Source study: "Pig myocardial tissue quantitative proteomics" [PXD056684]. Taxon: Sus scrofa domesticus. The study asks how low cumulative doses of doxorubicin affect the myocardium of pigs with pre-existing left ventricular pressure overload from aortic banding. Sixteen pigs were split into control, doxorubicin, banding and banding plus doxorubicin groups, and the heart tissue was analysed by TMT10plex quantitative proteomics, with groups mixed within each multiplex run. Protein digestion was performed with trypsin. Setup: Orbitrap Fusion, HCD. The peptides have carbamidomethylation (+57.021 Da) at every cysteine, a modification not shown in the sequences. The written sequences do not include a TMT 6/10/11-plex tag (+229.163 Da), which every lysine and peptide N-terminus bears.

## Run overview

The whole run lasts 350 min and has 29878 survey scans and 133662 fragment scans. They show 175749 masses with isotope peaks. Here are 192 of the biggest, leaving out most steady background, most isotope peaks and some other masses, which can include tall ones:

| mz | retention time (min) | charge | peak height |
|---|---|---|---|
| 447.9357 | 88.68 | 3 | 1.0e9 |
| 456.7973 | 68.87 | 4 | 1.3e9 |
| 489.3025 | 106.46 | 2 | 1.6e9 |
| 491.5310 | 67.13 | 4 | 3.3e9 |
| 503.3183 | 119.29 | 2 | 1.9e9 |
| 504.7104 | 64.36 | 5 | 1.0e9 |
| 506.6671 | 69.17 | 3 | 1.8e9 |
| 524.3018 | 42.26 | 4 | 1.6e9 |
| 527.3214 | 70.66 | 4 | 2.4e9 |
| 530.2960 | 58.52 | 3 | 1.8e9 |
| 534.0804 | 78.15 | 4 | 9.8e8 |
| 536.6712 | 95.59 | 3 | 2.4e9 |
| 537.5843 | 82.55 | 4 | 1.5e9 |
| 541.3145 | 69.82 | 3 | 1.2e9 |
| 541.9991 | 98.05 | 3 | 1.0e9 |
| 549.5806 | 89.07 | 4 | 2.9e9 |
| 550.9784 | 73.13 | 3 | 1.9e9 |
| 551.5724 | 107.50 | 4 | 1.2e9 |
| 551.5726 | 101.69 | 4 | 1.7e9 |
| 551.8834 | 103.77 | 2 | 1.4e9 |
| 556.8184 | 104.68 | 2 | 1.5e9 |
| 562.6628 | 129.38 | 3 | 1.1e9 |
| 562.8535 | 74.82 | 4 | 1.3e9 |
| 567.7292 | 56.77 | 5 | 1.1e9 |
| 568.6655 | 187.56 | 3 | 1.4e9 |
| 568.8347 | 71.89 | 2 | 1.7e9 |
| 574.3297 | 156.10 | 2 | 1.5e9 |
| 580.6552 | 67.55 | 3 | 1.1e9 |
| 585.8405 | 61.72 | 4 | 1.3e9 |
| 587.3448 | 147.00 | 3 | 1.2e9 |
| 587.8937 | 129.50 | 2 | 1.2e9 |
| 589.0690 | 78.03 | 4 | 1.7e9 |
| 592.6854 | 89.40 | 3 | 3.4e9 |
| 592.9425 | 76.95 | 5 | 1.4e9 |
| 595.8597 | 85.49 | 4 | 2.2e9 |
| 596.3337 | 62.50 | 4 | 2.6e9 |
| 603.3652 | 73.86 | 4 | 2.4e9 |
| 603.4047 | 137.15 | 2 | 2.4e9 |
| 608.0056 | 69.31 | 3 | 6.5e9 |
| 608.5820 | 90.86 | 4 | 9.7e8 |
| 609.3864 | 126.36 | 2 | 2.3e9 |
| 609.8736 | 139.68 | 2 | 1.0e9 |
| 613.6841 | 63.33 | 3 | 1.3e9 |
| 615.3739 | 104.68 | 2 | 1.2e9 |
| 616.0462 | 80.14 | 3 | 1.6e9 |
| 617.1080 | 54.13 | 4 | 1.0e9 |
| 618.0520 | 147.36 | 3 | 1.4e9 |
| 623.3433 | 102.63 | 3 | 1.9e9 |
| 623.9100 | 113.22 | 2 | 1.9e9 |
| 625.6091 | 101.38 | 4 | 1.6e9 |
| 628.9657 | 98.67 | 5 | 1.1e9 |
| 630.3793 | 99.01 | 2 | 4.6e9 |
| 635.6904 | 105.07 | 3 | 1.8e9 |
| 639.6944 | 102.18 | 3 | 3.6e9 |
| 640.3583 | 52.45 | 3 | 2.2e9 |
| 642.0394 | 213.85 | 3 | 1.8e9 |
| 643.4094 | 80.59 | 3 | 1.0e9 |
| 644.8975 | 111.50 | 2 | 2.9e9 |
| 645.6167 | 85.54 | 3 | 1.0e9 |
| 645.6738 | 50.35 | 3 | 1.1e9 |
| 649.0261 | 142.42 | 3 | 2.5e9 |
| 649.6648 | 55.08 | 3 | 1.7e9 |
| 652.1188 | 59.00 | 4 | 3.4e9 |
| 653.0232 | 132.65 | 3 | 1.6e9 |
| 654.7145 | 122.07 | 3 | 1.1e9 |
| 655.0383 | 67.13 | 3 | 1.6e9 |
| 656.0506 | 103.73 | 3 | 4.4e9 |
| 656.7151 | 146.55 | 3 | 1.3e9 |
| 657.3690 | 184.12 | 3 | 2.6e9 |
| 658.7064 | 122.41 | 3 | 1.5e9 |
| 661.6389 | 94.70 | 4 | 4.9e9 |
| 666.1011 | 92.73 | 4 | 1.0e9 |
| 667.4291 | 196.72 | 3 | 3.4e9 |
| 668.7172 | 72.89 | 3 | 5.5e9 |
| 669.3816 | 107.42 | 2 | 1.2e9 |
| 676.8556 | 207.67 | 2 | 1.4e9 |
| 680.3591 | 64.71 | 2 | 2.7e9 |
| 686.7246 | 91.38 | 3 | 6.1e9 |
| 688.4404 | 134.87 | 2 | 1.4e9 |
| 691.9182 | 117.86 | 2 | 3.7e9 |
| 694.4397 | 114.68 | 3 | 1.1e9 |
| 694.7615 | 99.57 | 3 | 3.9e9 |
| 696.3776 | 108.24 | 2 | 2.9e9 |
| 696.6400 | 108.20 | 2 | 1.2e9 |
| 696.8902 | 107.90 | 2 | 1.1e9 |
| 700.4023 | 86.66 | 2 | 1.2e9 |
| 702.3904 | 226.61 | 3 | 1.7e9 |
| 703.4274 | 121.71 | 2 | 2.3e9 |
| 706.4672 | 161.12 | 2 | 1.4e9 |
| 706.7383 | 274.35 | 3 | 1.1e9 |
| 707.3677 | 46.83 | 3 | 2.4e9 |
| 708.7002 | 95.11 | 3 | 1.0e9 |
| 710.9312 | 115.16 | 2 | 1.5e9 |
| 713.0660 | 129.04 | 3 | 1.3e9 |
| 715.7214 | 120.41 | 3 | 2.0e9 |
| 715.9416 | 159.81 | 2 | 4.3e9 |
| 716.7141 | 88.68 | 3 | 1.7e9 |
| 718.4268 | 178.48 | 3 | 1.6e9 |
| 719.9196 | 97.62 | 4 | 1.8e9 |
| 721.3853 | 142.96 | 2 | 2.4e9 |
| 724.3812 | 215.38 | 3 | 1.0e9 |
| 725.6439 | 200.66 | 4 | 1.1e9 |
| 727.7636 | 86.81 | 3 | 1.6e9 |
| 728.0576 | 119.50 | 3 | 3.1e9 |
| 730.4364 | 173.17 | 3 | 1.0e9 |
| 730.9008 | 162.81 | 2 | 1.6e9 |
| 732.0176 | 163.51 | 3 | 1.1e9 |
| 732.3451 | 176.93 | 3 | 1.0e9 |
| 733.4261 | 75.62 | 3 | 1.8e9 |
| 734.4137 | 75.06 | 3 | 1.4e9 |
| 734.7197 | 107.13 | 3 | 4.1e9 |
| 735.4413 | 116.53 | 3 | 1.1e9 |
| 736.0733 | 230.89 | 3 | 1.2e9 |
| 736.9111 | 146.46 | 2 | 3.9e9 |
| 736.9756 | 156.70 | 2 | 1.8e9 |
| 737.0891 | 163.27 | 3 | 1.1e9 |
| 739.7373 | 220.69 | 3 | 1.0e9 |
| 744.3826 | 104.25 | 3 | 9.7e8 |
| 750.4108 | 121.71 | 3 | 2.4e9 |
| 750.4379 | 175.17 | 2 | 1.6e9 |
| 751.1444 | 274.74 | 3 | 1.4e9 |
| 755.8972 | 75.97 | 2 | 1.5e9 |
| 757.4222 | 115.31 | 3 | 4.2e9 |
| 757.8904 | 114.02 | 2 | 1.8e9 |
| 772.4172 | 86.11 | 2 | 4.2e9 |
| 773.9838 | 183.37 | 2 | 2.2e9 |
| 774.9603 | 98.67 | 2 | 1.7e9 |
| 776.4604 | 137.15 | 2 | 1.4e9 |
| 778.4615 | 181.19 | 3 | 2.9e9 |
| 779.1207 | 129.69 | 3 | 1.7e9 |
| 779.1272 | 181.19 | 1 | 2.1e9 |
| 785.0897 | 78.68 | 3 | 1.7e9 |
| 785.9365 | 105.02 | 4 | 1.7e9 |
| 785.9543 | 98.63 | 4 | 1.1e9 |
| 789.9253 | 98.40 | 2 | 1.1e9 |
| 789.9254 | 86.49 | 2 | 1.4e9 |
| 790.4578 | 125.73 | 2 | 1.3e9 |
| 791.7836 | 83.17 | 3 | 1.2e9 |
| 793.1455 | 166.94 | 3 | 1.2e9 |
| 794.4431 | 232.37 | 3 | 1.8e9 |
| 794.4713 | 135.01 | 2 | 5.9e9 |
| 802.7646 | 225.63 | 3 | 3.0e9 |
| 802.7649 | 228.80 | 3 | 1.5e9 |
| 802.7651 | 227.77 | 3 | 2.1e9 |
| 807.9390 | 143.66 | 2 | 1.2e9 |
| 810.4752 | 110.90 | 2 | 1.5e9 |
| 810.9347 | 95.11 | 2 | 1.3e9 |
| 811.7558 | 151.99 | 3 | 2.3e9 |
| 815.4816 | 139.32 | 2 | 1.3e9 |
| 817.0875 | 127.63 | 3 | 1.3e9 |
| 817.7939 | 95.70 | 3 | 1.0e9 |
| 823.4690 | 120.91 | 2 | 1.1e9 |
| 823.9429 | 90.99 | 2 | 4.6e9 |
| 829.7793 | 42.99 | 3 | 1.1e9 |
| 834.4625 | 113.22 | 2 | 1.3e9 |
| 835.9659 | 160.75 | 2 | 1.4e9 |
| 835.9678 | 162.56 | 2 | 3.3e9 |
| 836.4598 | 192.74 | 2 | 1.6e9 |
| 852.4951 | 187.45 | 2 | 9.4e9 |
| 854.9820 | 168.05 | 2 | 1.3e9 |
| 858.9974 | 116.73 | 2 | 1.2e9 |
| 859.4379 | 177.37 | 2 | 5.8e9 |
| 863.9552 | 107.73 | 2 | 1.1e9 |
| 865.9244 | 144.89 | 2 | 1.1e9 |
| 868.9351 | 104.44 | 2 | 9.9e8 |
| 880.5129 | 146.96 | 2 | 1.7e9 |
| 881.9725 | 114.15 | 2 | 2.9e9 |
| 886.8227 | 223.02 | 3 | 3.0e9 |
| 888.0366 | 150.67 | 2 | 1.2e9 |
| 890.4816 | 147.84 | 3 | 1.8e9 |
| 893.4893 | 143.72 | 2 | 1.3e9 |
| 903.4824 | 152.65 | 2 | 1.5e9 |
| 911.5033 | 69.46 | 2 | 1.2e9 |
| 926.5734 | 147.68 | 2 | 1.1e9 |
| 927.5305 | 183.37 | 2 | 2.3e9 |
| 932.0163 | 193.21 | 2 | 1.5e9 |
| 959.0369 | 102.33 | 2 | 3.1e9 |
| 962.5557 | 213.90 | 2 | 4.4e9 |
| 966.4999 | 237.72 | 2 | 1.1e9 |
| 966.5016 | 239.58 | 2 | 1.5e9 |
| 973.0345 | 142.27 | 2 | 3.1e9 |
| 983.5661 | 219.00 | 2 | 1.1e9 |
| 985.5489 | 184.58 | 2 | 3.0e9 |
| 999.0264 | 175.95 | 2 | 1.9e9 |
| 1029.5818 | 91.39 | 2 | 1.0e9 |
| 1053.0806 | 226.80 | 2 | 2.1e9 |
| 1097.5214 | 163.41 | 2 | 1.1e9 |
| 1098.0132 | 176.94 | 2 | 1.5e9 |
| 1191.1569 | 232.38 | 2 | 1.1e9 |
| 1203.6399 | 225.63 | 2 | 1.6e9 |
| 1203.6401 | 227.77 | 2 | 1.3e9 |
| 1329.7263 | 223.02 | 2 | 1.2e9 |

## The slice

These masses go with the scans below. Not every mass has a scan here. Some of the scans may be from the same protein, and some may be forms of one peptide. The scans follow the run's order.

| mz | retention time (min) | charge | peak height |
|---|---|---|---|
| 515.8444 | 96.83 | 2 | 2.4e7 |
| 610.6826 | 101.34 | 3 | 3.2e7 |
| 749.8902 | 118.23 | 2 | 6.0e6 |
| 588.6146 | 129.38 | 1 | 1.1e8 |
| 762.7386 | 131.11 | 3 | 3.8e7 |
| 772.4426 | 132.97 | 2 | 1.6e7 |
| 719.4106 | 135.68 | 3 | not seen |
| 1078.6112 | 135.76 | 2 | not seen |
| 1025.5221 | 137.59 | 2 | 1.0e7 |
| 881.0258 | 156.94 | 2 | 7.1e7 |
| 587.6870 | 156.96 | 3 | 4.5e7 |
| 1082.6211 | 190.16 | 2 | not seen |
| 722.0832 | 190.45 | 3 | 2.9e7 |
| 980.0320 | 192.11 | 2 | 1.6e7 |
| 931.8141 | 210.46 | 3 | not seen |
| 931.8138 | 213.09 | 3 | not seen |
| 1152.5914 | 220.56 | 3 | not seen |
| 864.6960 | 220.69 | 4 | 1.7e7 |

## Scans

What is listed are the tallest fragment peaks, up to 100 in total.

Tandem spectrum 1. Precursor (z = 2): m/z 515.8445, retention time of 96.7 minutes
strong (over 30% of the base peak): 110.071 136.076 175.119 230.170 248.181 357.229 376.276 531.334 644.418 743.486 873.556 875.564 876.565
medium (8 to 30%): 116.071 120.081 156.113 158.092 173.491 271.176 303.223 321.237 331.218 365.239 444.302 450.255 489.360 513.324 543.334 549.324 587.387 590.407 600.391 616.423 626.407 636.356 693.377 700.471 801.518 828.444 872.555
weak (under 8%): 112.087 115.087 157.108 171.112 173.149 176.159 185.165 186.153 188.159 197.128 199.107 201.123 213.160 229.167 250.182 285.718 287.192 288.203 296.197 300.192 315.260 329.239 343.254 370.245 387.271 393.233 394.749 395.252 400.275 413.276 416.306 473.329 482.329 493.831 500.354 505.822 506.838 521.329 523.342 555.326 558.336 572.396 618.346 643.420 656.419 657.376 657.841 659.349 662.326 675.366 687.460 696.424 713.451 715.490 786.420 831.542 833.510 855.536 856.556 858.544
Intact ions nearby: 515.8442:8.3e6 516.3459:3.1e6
Annotated peaks: y1 = 175.119 | whole tag = 230.170 | b4 = 644.418 | b5 = 743.486 | b3 = 531.334 | y2-NH3 = 271.176 | b4-H2O = 626.407 | y6 = 700.471 | y1-NH3 = 158.092 | a4 = 616.423 | b1 = 331.218 | b3-H2O = 513.324 | y5 = 587.387 | b2 = 444.302 | a1 = 303.223 | parent-H2O^2 = 506.838 | a5 = 715.490 | y4 = 500.354 | y3-NH3 = 370.245 | y2 = 288.203 | internal ISLV = 413.276 | internal SLV = 300.192 | y3 = 387.271 | a2 = 416.306 | imm. R-NH3 = 112.087 | y1-H2O = 157.108
Candidates, best first:
- TISLVIR: confident, 99%
Source protein: Plectin (A0A480MMV1)

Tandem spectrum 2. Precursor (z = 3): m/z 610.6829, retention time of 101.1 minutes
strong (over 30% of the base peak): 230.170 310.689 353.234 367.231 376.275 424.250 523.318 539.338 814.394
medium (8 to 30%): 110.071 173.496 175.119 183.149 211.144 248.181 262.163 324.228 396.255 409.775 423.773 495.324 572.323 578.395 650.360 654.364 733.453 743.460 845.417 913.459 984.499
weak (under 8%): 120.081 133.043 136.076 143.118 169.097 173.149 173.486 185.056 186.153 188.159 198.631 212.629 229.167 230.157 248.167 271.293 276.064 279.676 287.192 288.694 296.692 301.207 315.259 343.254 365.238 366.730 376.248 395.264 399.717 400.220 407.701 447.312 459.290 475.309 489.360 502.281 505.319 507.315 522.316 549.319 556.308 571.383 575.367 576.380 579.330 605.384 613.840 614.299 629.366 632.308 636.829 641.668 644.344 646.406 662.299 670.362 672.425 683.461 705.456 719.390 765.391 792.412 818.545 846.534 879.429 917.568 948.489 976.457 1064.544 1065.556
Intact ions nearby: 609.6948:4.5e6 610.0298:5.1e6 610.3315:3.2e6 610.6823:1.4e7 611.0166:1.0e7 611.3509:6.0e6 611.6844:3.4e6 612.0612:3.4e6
Annotated peaks: b3 = 523.318 | b5^2 = 367.231 | whole tag = 230.170 | b2 = 424.250 | y2 = 539.338 | y1 = 376.275 | b4^2 = 310.689 | y4 = 814.394 | y3 = 654.364 | internal PL-CO = 183.149 | b6^2 = 423.773 | a3 = 495.324 | b3^2 = 262.163 | b5 = 733.453 | internal PL = 211.144 | y5 = 913.459 | internal PLL = 324.228 | a2 = 396.255 | y6 = 984.499 | imm. H = 110.071 | internal CD = 276.064 | imm. Y = 136.076 | b1 = 287.192 | b6 = 846.534 | imm. C(cam) = 133.043 | a5 = 705.456 | b7 = 917.568 | b7^2 = 459.290 | internal PLLA = 395.264 | y2-NH3 = 522.316 | b2^2 = 212.629 | y4^2 = 407.701 | a6 = 818.545
Candidates, best first:
- GHVPLLAVCDYK: confident, 99%
Source protein: Plectin (A0A480MMV1)

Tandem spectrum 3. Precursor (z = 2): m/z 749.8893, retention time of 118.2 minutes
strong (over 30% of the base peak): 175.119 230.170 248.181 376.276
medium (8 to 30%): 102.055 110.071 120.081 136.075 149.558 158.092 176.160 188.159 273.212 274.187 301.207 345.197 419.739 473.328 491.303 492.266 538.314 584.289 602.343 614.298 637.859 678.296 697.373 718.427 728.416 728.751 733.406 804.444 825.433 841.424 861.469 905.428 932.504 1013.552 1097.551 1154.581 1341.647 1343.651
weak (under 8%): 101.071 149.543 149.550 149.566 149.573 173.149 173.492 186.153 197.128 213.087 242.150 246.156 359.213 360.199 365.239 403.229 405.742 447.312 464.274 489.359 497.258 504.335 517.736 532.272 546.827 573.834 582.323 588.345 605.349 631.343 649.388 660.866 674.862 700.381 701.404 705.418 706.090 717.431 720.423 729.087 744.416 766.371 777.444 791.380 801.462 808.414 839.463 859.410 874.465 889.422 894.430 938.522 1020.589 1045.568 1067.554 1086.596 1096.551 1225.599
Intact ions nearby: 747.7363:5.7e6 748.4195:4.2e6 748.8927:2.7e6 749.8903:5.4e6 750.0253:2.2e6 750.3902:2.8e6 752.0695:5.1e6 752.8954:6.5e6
Annotated peaks: whole tag = 230.170 | y1 = 175.119 | y2 = 274.187 | b1 = 345.197 | imm. Y = 136.075 | b5 = 804.444 | imm. F = 120.081 | b2 = 492.266 | y9 = 1154.581 | b4 = 733.406 | imm. E = 102.055 | y1-NH3 = 158.092 | b3 = 605.349 | y3 = 403.229 | b8 = 1225.599 | y7 = 894.430 | y6 = 766.371 | b7 = 1096.551 | imm. Q = 101.071 | y4 = 532.272 | a2 = 464.274
Candidates, best first:
- DFIQAYEEVR: confident, 99%
Source protein: a variant or close relative of Plectin (A0A480MMV1)
Likely also present: M(ox)EGDLNEM(ox)EIQLSHANR/3 at m/z 750.02, with y3 = 360.199 | y4 = 497.258 | y5 = 584.289 | b4 = 678.296 | y6 = 697.373 | b5 = 791.380 | y7 = 825.433 | b6 = 905.428 | y8 = 938.522 | y9 = 1067.554

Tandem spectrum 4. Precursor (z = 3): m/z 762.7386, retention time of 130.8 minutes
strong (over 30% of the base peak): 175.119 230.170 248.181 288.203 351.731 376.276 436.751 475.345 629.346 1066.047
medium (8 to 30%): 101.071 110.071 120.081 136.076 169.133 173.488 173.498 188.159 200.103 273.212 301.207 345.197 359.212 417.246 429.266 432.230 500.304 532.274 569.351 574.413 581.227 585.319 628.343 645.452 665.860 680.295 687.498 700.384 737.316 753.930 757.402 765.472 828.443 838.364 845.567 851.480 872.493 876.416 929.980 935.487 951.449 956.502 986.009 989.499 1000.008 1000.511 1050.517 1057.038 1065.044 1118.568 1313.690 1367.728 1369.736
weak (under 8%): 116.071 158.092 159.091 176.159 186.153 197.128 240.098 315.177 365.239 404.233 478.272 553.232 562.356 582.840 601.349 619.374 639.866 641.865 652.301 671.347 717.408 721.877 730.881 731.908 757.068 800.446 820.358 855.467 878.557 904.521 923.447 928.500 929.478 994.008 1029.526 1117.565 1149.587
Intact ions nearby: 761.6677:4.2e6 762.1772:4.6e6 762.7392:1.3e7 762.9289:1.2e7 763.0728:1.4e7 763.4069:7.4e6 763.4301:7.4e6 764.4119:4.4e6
Annotated peaks: whole tag = 230.170 | b4 = 629.346 | y1 = 175.119 | y2 = 288.203 | y7^2 = 436.751 | b6 = 828.443 | y3 = 417.246 | b5 = 700.384 | b7 = 956.502 | b2 = 429.266 | b16^2 M+1 = 1000.511 | b3 = 500.304 | b1 = 301.207 | b15^2 = 935.487 | b16^2 = 1000.008 | y11-NH3 = 1313.690 | a1 = 273.212 | y16^2 M+1 = 929.980 | y11^2 = 665.860 | imm. Q = 101.071 | y7 = 872.493 | imm. F = 120.081 | y9-NH3 M+1 = 1118.568 | y4 = 532.274 | parent-NH3^3 M+1 = 757.402 | y9-NH3 = 1117.565 | y7-NH3 = 855.467 | a6 = 800.446 | y16^2 = 929.478 | y1-NH3 = 158.092 | a4 = 601.349 | a7 = 928.500 | y5-NH3 = 671.347 | parent-NH3^3 = 757.068
Candidates, best first:
- AQAEAQQPVFDALRDELR: confident, 99%
Source protein: Plectin (A0A480MMV1)

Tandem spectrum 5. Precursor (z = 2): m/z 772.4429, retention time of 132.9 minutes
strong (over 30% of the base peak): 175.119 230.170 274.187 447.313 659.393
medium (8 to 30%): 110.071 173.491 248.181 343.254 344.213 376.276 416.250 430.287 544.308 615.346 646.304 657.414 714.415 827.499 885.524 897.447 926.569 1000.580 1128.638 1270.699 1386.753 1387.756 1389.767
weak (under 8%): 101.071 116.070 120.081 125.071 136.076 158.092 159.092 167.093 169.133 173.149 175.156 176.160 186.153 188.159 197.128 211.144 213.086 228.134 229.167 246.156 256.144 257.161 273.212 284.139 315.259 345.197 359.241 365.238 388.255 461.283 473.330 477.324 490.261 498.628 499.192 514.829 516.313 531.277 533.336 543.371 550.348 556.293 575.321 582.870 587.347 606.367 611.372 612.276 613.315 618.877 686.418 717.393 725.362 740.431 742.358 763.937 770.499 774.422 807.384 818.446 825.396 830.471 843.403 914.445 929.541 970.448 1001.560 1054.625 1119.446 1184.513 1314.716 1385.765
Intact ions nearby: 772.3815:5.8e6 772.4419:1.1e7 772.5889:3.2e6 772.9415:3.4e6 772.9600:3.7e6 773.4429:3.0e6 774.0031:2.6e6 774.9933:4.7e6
Annotated peaks: whole tag = 230.170 | y2 = 274.187 | y1 = 175.119 | b4 = 714.415 | b5 = 827.499 | b3 = 615.346 | b1 = 416.250 | b2 = 544.308 | b6 = 926.569 | y10 = 1128.638 | b9 = 1270.699 | y9 = 1000.580 | y1-NH3 = 158.092 | a1 = 388.255 | y2-NH3 = 257.161 | y4 = 490.261 | y8 = 929.541 | y7 = 830.471 | y6 = 717.393 | imm. W = 159.092 | a4 = 686.418 | b7 = 1054.625 | imm. Q = 101.071 | a2 = 516.313 | a3 = 587.347 | parent-NH3^2 = 763.937
Candidates, best first:
- WQAVLVQTDVR: confident, 99%
Source protein: Plectin (A0A480MMV1)
Likely also present: LSLNIDPDAK/2 at m/z 772.46, with y1 = 376.276 | b2 = 430.287 | y2 = 447.313 | b3 = 543.371 | b4 = 657.414 | y4 = 659.393 | b5 = 770.499 | y5 = 774.422 | b6 = 885.524

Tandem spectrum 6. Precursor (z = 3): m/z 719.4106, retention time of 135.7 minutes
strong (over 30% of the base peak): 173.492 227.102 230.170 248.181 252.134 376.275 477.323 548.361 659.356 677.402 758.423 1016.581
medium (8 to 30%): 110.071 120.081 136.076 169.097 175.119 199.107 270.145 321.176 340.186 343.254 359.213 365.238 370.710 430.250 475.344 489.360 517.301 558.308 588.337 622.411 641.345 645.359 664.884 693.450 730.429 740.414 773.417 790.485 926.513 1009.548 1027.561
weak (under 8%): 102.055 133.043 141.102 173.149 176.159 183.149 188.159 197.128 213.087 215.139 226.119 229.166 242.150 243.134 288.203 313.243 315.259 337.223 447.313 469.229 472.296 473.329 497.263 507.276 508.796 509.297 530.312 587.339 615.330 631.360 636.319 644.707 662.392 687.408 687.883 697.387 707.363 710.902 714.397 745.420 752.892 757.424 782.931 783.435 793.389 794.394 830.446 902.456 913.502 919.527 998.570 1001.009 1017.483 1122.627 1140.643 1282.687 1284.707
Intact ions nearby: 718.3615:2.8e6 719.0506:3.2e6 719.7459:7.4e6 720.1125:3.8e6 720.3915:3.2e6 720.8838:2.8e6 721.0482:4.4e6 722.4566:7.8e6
Annotated peaks: b5 = 758.423 | y1 = 376.275 | whole tag = 230.170 | b4 = 659.356 | internal PAT-H2O = 252.134 | y7 = 1016.581 | y3 = 548.361 | internal PE = 227.102 | y2 = 477.323 | y4 = 677.402 | y5 = 790.485 | internal PE-CO = 199.107 | b5-H2O = 740.414 | b4-H2O = 641.345 | b3 = 558.308 | a5 = 730.429 | b8-H2O = 1009.548 | internal PAT = 270.145 | internal LPE = 340.186 | internal PA = 169.097 | b7 = 926.513 | b8 = 1027.561 | b1 = 359.213 | b2 = 430.250 | internal PELE = 469.229 | a4 = 631.360 | y6 = 919.527 | internal PA-CO = 141.102 | imm. E = 102.055 | b9-H2O = 1122.627 | internal VP = 197.128 | internal EL = 243.134 | b9 = 1140.643 | y7-H2O = 998.570 | internal TL = 215.139 | y7^2 M+1 = 509.297 | y7^2 = 508.796 | a3 = 530.312
Candidates, best first:
- EAQTVPATLPELEATK: confident, 99%
Source protein: Plectin (A0A480MMV1)

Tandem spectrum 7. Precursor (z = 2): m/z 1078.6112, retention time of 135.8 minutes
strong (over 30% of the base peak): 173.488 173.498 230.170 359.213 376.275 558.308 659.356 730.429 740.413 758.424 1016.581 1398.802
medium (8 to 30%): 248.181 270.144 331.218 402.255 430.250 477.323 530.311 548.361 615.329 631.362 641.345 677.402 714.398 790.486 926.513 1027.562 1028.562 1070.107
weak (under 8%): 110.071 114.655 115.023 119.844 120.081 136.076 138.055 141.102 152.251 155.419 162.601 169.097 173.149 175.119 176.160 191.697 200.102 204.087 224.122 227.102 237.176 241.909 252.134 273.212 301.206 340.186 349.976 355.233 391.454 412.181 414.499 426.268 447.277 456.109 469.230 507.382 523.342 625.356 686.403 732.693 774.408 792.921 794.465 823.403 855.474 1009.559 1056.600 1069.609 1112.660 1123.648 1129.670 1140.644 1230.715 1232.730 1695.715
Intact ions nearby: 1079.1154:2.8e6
The same neutral mass as scan 6, at another charge and at about the same time. Recurring here: that scan's b8, b9, y1, y2, y3, y4, y5 and y7.
Annotated peaks: b4 = 659.356 | b5 = 758.424 | whole tag = 230.170 | y7 = 1016.581 | b3 = 558.308 | y11 = 1398.802 | b1 = 359.213 | y1 = 376.275 | b5-H2O = 740.413 | a5 = 730.429 | y3 = 548.361 | b2 = 430.250 | b4-H2O = 641.345 | y2 = 477.323 | a4 = 631.362 | y5 = 790.486 | y4 = 677.402 | a2 = 402.255 | internal PAT = 270.144 | a1 = 331.218 | b8 M+1 = 1028.562 | a3 = 530.311 | b7 = 926.513 | parent-NH3^2 = 1070.107 | b8 = 1027.562 | b9 = 1140.644 | internal PE = 227.102 | y9 = 1230.715 | parent-H2O^2 = 1069.609 | y8 = 1129.670 | internal PAT-H2O = 252.134 | b6 = 855.474 | internal LPE = 340.186 | internal PELE = 469.230 | internal AQ = 200.102 | internal PA = 169.097 | b8-H2O = 1009.559 | internal PA-CO = 141.102
Candidates, best first:
- EAQTVPATLPELEATK: confident, 99%
Source protein: Plectin (A0A480MMV1)

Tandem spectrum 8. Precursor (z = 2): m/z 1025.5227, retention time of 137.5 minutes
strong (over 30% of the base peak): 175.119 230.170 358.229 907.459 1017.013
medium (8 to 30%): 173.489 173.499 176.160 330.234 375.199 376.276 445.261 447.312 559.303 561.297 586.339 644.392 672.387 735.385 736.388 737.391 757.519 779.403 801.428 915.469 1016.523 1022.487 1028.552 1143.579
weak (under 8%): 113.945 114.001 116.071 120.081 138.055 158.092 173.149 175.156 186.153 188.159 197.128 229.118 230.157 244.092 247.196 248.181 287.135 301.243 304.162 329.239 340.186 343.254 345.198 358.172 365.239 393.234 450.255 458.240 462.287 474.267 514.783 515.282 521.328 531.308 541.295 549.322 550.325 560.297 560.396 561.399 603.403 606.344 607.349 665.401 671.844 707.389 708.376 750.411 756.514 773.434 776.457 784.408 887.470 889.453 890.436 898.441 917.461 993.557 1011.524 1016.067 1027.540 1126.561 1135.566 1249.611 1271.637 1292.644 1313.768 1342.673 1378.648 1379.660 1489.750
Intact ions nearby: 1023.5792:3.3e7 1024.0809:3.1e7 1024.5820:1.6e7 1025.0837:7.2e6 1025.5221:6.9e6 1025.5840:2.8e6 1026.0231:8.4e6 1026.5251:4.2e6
Annotated peaks: whole tag = 230.170 | y8 = 907.459 | y1 = 175.119 | b1 = 358.229 | parent-NH3^2 = 1017.013 | b3 = 559.303 | b8 = 1143.579 | b6 = 915.469 | b5 = 801.428 | a1 = 330.234 | b4 = 672.387 | b2 = 445.261 | b7 = 1028.552 | a4 = 644.392 | parent-H2O^2 = 1016.523 | y7 = 779.403 | y9 = 1022.487 | y3 = 375.199 | y5 = 561.297 | y11 = 1249.611 | y8-NH3 = 890.436 | imm. F = 120.081 | a3 = 531.308 | y3-NH3 = 358.172 | y1-NH3 = 158.092 | b10 = 1342.673 | a5 = 773.434 | y2-NH3 = 287.135 | b9 = 1271.637 | y8-H2O = 889.453 | y12 M+1 = 1379.660 | y12 = 1378.648 | y2 = 304.162 | internal EN = 244.092 | y4 = 474.267 | a6 = 887.470 | b11 = 1489.750 | y10 = 1135.566 | b7-NH3 = 1011.524 | b5-NH3 = 784.408 | b8-NH3 = 1126.561 | b6-NH3 = 898.441 | internal LD = 229.118 | b3-H2O = 541.295
Candidates, best first:
- QSNLENLDQAFSVAER: confident, 99%
Source protein: Plectin (A0A480MMV1)

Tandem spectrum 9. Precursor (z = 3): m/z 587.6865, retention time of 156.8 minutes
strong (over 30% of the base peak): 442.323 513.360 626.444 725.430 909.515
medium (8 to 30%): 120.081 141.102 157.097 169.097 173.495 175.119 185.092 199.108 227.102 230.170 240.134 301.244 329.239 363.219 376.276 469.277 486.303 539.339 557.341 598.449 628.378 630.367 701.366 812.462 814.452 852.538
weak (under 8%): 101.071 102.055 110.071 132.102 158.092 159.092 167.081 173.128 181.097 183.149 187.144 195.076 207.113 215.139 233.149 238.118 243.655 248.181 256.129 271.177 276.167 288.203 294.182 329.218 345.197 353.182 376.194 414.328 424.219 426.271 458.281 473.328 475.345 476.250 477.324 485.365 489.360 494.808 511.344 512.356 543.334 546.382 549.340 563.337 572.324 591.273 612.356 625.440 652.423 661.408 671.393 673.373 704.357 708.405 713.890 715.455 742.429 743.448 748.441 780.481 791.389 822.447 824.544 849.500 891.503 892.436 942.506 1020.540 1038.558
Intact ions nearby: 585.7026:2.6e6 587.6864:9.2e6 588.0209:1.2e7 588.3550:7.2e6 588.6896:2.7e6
Annotated peaks: b3 = 513.360 | b4 = 626.444 | y7 = 725.430 | b2 = 442.323 | y9 = 909.515 | b1 = 329.239 | y4 = 486.303 | whole tag = 230.170 | y6 = 628.378 | y5 = 557.341 | y7^2 = 363.219 | b6 = 852.538 | internal PE = 227.102 | internal PS-CO = 157.097 | internal PA = 169.097 | internal PT = 199.108 | y1 = 175.119 | y8 = 812.462 | a1 = 301.244 | internal PA-CO = 141.102 | y4-NH3 = 469.277 | internal PS = 185.092 | a4 = 598.449 | internal PAA = 240.134 | a3 = 485.365 | a6 = 824.544 | y9-H2O = 891.503 | internal PS-H2O = 167.081 | a2 = 414.328 | y2-NH3 = 271.177 | internal TL = 215.139 | y2 = 288.203 | y7-NH3 = 708.405 | y10-H2O = 1020.540 | internal TL-CO = 187.144 | y1-NH3 = 158.092 | internal PT-H2O = 181.097 | internal PSPA = 353.182 | internal SPA = 256.129 | y4^2 = 243.655 | internal PSPAA = 424.219 | imm. E = 102.055 | internal SPA-H2O = 238.118 | y10 = 1038.558
Candidates, best first:
- VLALPEPSPAAPTLR: confident, 99%
Source protein: Plectin (A0A480MMV1)

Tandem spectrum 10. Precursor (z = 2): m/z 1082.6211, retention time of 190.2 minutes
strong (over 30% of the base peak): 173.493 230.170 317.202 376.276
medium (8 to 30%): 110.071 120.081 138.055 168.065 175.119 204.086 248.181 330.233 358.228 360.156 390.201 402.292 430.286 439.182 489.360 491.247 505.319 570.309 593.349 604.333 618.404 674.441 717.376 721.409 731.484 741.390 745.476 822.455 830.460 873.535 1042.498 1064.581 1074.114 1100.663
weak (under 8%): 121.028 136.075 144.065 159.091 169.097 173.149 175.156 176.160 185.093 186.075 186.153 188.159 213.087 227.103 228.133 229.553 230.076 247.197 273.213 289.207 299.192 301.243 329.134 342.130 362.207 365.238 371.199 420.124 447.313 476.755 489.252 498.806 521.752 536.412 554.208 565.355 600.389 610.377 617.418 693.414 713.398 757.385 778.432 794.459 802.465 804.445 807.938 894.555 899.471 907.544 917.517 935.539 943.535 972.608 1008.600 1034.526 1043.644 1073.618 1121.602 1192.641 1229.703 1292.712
Annotated peaks: whole tag = 230.170 | y1 = 376.276 | b1 = 317.202 | b4 = 721.409 | b2 = 430.286 | y2 = 489.360 | y5 = 745.476 | b3 = 593.349 | b5 = 822.455 | y4 = 674.441 | y9 = 1100.663 | y6 = 873.535 | b7 = 1064.581 | a2 = 402.292 | parent-NH3^2 = 1074.114 | y7 = 972.608 | a3 = 565.355 | b6 = 935.539 | b9 = 1192.641 | a1 = 289.207 | y10 = 1229.703 | y3 = 617.418 | a4 = 693.414 | a5 = 794.459 | b8 = 1121.602 | parent-H2O^2 = 1073.618 | y8 = 1043.644 | a6 = 907.544 | imm. Y = 136.075 | b5-H2O = 804.445 | y3-NH3 = 600.389 | internal GAV = 228.133
Candidates, best first:
- SIYQTLEGAVQAGQLK: confident, 99%
Source protein: Plectin (A0A480MMV1)

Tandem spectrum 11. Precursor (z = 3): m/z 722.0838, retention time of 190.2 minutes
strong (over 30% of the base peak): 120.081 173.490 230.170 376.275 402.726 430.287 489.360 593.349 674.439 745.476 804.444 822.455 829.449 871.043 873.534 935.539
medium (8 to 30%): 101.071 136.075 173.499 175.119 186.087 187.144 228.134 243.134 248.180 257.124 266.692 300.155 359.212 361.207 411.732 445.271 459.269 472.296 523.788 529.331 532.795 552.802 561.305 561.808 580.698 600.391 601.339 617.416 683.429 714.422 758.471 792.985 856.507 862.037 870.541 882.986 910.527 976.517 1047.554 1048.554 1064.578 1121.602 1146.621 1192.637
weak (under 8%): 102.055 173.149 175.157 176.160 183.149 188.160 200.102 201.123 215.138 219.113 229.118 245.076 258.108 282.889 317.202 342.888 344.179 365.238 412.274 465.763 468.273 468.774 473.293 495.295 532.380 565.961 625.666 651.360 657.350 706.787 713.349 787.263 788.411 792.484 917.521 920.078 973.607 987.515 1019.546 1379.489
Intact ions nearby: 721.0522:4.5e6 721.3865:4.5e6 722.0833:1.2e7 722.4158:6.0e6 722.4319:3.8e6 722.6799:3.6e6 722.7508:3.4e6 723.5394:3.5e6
Same neutral mass as scan 10, in a different charge state and at about the same time. The peaks in common include scan 10's b8, b9, y1, y2, y3, y4, y5 and y6.
Annotated peaks: y1 = 376.275 | y4 = 674.439 | b5 = 822.455 | whole tag = 230.170 | y5 = 745.476 | y2 = 489.360 | b5-H2O = 804.444 | b3 = 593.349 | b2 = 430.287 | b6 = 935.539 | y6 = 873.534 | b9 = 1192.637 | b8 = 1121.602 | y6-NH3 = 856.507 | imm. Y = 136.075 | b7-NH3 M+1 = 1048.554 | y3 = 617.416 | internal GAV = 228.134 | b7 = 1064.578 | internal LEG = 300.155 | b7-NH3 = 1047.554 | internal QAG = 257.124 | imm. Q = 101.071 | y3-NH3 = 600.391 | b1 = 317.202 | b6-H2O = 917.521 | b2-H2O = 412.274 | internal EGA = 258.108 | internal TLE = 344.179 | imm. E = 102.055
Candidates, best first:
- SIYQTLEGAVQAGQLK: confident, 99%
Source protein: Plectin (A0A480MMV1)
Likely also present: EIELDFAVPLKDVTVPEKR/4 at m/z 722.18, with y1 = 175.119 | b2 = 472.296 | y2 = 532.380 | b3 = 601.339 | b4 = 714.422 | y4 = 758.471 | b5 = 829.449 | b6 = 976.517 | b8 = 1146.621

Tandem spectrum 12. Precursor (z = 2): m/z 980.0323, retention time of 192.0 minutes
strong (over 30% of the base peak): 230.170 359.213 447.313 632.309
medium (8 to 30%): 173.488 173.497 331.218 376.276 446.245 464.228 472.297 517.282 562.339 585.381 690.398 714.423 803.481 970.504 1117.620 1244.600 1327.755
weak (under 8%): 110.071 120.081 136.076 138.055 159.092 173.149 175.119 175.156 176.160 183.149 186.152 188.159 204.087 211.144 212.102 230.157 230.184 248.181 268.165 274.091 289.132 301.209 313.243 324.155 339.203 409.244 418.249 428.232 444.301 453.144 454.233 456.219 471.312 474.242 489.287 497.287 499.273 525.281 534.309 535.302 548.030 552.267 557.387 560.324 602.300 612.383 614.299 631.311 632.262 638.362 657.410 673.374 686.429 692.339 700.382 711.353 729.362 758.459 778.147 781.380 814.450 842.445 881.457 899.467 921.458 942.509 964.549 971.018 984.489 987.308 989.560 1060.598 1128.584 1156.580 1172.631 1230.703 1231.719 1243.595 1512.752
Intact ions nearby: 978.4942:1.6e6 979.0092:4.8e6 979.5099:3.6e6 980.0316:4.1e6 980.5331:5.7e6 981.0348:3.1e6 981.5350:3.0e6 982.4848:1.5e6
Annotated peaks: b4 = 632.309 | y2 = 447.313 | whole tag = 230.170 | b1 = 359.213 | y1 = 376.276 | y10 = 1327.755 | y4 = 690.398 | b2 = 446.245 | b8 = 970.504 | y5 = 803.481 | a1 = 331.218 | y3 = 562.339 | y8 = 1117.620 | b3 = 517.282 | b6 = 842.445 | y6 = 989.560 | b7 = 899.467 | a3 = 489.287 | b5 = 729.362 | b4-H2O = 614.299 | b9 = 1156.580 | a2 = 418.249 | parent-H2O^2 = 971.018 | a6 = 814.450 | y4-NH3 = 673.374 | y7 = 1060.598 | b12 = 1512.752 | imm. W = 159.092 | a9 = 1128.584 | internal PLGA = 339.203 | b2-H2O = 428.232 | a8 = 942.509 | internal PLGAW = 525.281 | b7-H2O = 881.457 | internal PL-CO = 183.149 | internal PLGAWL = 638.362 | y9 = 1230.703 | b5-H2O = 711.353 | internal PL = 211.144 | internal PLG = 268.165 | b3-H2O = 499.273
Candidates, best first:
- ESADPLGAWLQDAK: confident, 99%
Source protein: Plectin (A0A480MMV1)
Likely also present: EILEPPEIDLDASMR/2 at m/z 979.01, with y1 = 175.119 | y4 = 464.228 | b2 = 472.297 | b3 = 585.381 | y6 = 692.339 | b4 = 714.423 | y11 = 1243.595

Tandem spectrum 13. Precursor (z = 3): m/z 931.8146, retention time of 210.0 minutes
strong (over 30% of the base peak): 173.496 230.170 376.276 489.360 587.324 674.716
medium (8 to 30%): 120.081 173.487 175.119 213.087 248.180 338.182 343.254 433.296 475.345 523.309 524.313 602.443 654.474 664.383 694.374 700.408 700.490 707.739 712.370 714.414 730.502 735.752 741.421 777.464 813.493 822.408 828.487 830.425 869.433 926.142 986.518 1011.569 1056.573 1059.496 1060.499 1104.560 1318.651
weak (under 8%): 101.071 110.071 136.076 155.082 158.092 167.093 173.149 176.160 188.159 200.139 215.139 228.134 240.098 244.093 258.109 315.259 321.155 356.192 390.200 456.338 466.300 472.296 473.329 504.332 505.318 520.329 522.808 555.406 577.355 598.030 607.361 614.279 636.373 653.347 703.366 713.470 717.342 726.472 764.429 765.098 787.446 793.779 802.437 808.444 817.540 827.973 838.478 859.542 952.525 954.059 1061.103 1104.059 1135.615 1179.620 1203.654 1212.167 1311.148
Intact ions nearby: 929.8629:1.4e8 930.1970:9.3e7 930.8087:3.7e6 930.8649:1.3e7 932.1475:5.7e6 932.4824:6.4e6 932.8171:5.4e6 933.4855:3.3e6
Annotated peaks: whole tag = 230.170 | b3 = 587.324 | y12^2 = 869.433 | y2 = 338.182 | b1 = 343.254 | y6 = 822.408 | y1 = 175.119 | b4 = 700.408 | y9^2 = 712.370 | b5 = 813.493 | b7 = 1056.573 | y16^2 M+1 = 1104.560 | b13^2 = 986.518 | parent-NH3^3 = 926.142 | imm. Q = 101.071 | a1 = 315.259 | imm. Y = 136.076 | b2 = 472.296 | y9-H2O^2 = 703.366 | internal QLN = 356.192 | y1-NH3 = 158.092 | y2-NH3 = 321.155 | y16^2 = 1104.059
Candidates, best first:
- LEDLLQDAQDEKDQLNEYR: confident, 99%
Source protein: Plectin (A0A480MMV1)

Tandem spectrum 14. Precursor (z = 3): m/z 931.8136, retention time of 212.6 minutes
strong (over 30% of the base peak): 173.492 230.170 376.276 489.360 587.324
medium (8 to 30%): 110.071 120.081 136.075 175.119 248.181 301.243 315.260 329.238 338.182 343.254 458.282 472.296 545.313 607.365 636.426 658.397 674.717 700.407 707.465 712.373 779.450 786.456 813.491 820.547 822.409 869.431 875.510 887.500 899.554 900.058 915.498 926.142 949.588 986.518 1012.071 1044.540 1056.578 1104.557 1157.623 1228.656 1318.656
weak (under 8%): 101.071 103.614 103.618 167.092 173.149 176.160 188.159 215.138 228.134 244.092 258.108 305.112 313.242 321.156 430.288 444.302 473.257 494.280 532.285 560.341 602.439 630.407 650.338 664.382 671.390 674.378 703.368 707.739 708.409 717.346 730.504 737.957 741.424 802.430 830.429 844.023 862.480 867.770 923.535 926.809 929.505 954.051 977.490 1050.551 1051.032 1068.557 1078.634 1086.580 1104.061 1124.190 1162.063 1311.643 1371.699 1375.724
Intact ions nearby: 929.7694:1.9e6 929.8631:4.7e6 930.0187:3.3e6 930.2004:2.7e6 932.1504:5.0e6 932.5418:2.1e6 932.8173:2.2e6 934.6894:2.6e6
Same precursor as scan 13, but 3 min later. The peaks in common include that scan's b7, b13^2, y1, y2, y6, y9^2, y12^2 and y16^2.
Annotated peaks: whole tag = 230.170 | b3 = 587.324 | y1 = 175.119 | y2 = 338.182 | y6 = 822.409 | y9^2 = 712.373 | b4 = 700.407 | y12^2 = 869.431 | b5 = 813.491 | b13^2 = 986.518 | imm. Y = 136.075 | b1 = 343.254 | b7 = 1056.578 | parent-NH3^3 = 926.142 | b2 = 472.296 | a1 = 315.260 | b6-H2O = 923.535 | a2 = 444.302 | imm. Q = 101.071 | b14^2 = 1050.551 | y16^2 = 1104.061 | y9-H2O^2 = 703.368 | y2-NH3 = 321.156
Candidates, best first:
- LEDLLQDAQDEKDQLNEYR: confident, 99%
Source protein: Plectin (A0A480MMV1)

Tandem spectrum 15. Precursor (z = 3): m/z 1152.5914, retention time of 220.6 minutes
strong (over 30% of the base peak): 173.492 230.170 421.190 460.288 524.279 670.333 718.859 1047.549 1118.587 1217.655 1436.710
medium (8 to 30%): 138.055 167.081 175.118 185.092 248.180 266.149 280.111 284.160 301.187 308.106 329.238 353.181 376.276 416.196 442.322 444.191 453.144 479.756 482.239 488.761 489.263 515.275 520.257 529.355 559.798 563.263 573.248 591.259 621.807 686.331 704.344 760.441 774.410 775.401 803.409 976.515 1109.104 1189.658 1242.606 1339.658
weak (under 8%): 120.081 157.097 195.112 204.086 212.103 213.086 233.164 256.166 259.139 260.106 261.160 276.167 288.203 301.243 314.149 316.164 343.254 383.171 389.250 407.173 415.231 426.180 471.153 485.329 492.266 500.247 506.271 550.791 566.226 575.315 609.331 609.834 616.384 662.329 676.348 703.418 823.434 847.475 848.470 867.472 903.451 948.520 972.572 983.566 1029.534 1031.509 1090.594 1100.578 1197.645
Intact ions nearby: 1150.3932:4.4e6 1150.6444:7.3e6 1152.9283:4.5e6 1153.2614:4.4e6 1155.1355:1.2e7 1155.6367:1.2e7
Annotated peaks: b11 = 1217.655 | y12^2 = 670.333 | b10 = 1118.587 | y13^2 = 718.859 | y13 = 1436.710 | b9 = 1047.549 | whole tag = 230.170 | y4 = 460.288 | internal CFL = 421.190 | b8 = 976.515 | internal VPS-H2O = 266.149 | internal CF = 308.106 | internal PSVC = 444.191 | y7 = 774.410 | internal PSVCF = 591.259 | internal CF-CO = 280.111 | b2 = 442.322 | internal PS = 185.092 | y11 = 1242.606 | b1 = 329.238 | internal PSVCFL = 704.344 | y11^2 = 621.807 | y1 = 175.118 | internal PS-H2O = 167.081 | y12 = 1339.658 | internal VPS = 284.160 | b6 = 760.441 | b3 = 529.355 | a11 = 1189.658 | internal VCFL = 520.257 | y8 = 903.451 | b4 = 616.384 | b5 = 703.418 | b9-H2O = 1029.534 | y2 = 276.167 | y9 = 1031.509 | b7 = 847.475 | imm. F = 120.081 | internal PN = 212.103 | a1 = 301.243 | b10-H2O = 1100.578 | internal VCF = 407.173 | internal VC = 260.106 | a10 = 1090.594 | y5 = 575.315 | internal FL-CO = 233.164 | internal PP = 195.112 | internal PS-CO = 157.097 | y2-NH3 = 259.139 | y3 = 389.250 | internal FL = 261.160 | a8 = 948.520
Candidates, best first:
- VLSSSGSEAAVPSVCFLVPPPNQEAQDAITR: confident, 99%
Source protein: Plectin (A0A480MMV1)

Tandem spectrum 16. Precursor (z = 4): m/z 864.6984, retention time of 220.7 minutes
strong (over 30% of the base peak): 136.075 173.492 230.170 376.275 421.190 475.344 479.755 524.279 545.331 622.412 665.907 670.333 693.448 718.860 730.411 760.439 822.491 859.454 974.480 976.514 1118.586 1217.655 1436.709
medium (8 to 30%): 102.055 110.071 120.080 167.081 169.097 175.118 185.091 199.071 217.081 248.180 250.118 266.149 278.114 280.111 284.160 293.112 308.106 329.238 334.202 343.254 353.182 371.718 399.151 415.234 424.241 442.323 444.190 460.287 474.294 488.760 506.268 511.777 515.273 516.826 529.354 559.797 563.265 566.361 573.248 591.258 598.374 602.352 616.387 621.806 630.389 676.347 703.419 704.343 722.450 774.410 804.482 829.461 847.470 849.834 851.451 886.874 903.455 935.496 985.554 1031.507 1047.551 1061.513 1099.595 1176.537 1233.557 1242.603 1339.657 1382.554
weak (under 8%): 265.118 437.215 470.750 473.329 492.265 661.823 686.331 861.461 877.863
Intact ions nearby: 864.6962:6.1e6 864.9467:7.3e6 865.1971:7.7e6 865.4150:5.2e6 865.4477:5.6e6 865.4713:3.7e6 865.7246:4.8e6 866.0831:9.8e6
Same neutral mass as scan 15, at another charge and at about the same time. The peaks in common include scan 15's y8, y9, y11, y11^2, y12, y12^2, y13 and y13^2.
Annotated peaks: y12^2 = 670.333 | y13^2 = 718.860 | whole tag = 230.170 | b10 = 1118.586 | b11 = 1217.655 | internal CFL = 421.190 | y13 = 1436.709 | b6 = 760.439 | b8 = 976.514 | y11 = 1242.603 | y4 = 460.287 | b7-H2O = 829.461 | b7 = 847.470 | b9 = 1047.551 | imm. F = 120.080 | b4 = 616.387 | b2 = 442.323 | internal PSVCFL = 704.343 | internal PSVC = 444.190 | y7 = 774.410 | internal VPS-H2O = 266.149 | y1 = 175.118 | y11^2 = 621.806 | b5 = 703.419 | b3 = 529.354 | internal PSVCF = 591.258 | imm. E = 102.055 | y8 = 903.455 | b1 = 329.238 | internal VPS = 284.160 | y9 = 1031.507 | y12 = 1339.657 | b4-H2O = 598.374 | internal PPNQ = 437.215 | y12-NH3^2 = 661.823
Candidates, best first:
- VLSSSGSEAAVPSVCFLVPPPNQEAQDAITR: confident, 99%
Source protein: Plectin (A0A480MMV1)

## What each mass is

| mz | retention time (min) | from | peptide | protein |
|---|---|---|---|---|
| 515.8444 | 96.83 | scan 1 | TISLVIR | Plectin (A0A480MMV1) |
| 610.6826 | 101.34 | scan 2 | GHVPLLAVCDYK | Plectin (A0A480MMV1) |
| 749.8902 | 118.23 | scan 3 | DFIQAYEEVR | a variant or close relative of Plectin (A0A480MMV1) |
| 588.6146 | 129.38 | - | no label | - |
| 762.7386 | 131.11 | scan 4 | AQAEAQQPVFDALRDELR | Plectin (A0A480MMV1) |
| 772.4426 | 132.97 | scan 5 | WQAVLVQTDVR | Plectin (A0A480MMV1) |
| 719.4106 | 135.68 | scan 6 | EAQTVPATLPELEATK | Plectin (A0A480MMV1) |
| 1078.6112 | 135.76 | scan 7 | EAQTVPATLPELEATK | Plectin (A0A480MMV1) |
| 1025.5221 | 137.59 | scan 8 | QSNLENLDQAFSVAER | Plectin (A0A480MMV1) |
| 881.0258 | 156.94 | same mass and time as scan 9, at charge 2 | VLALPEPSPAAPTLR | Plectin (A0A480MMV1) |
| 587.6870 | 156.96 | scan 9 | VLALPEPSPAAPTLR | Plectin (A0A480MMV1) |
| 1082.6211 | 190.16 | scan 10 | SIYQTLEGAVQAGQLK | Plectin (A0A480MMV1) |
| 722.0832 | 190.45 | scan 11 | SIYQTLEGAVQAGQLK | Plectin (A0A480MMV1) |
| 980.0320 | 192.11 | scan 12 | ESADPLGAWLQDAK | Plectin (A0A480MMV1) |
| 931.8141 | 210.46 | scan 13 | LEDLLQDAQDEKDQLNEYR | Plectin (A0A480MMV1) |
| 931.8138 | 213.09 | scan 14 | LEDLLQDAQDEKDQLNEYR | Plectin (A0A480MMV1) |
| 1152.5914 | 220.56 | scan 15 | VLSSSGSEAAVPSVCFLVPPPNQEAQDAITR | Plectin (A0A480MMV1) |
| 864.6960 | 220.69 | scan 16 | VLSSSGSEAAVPSVCFLVPPPNQEAQDAITR | Plectin (A0A480MMV1) |

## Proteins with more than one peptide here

- Scans 1, 2, 3, 4, 5, 6, 7, 8, 9, 10, 11, 12, 13, 14, 15 and 16: 12 peptides of Plectin (A0A480MMV1) or of its close relatives.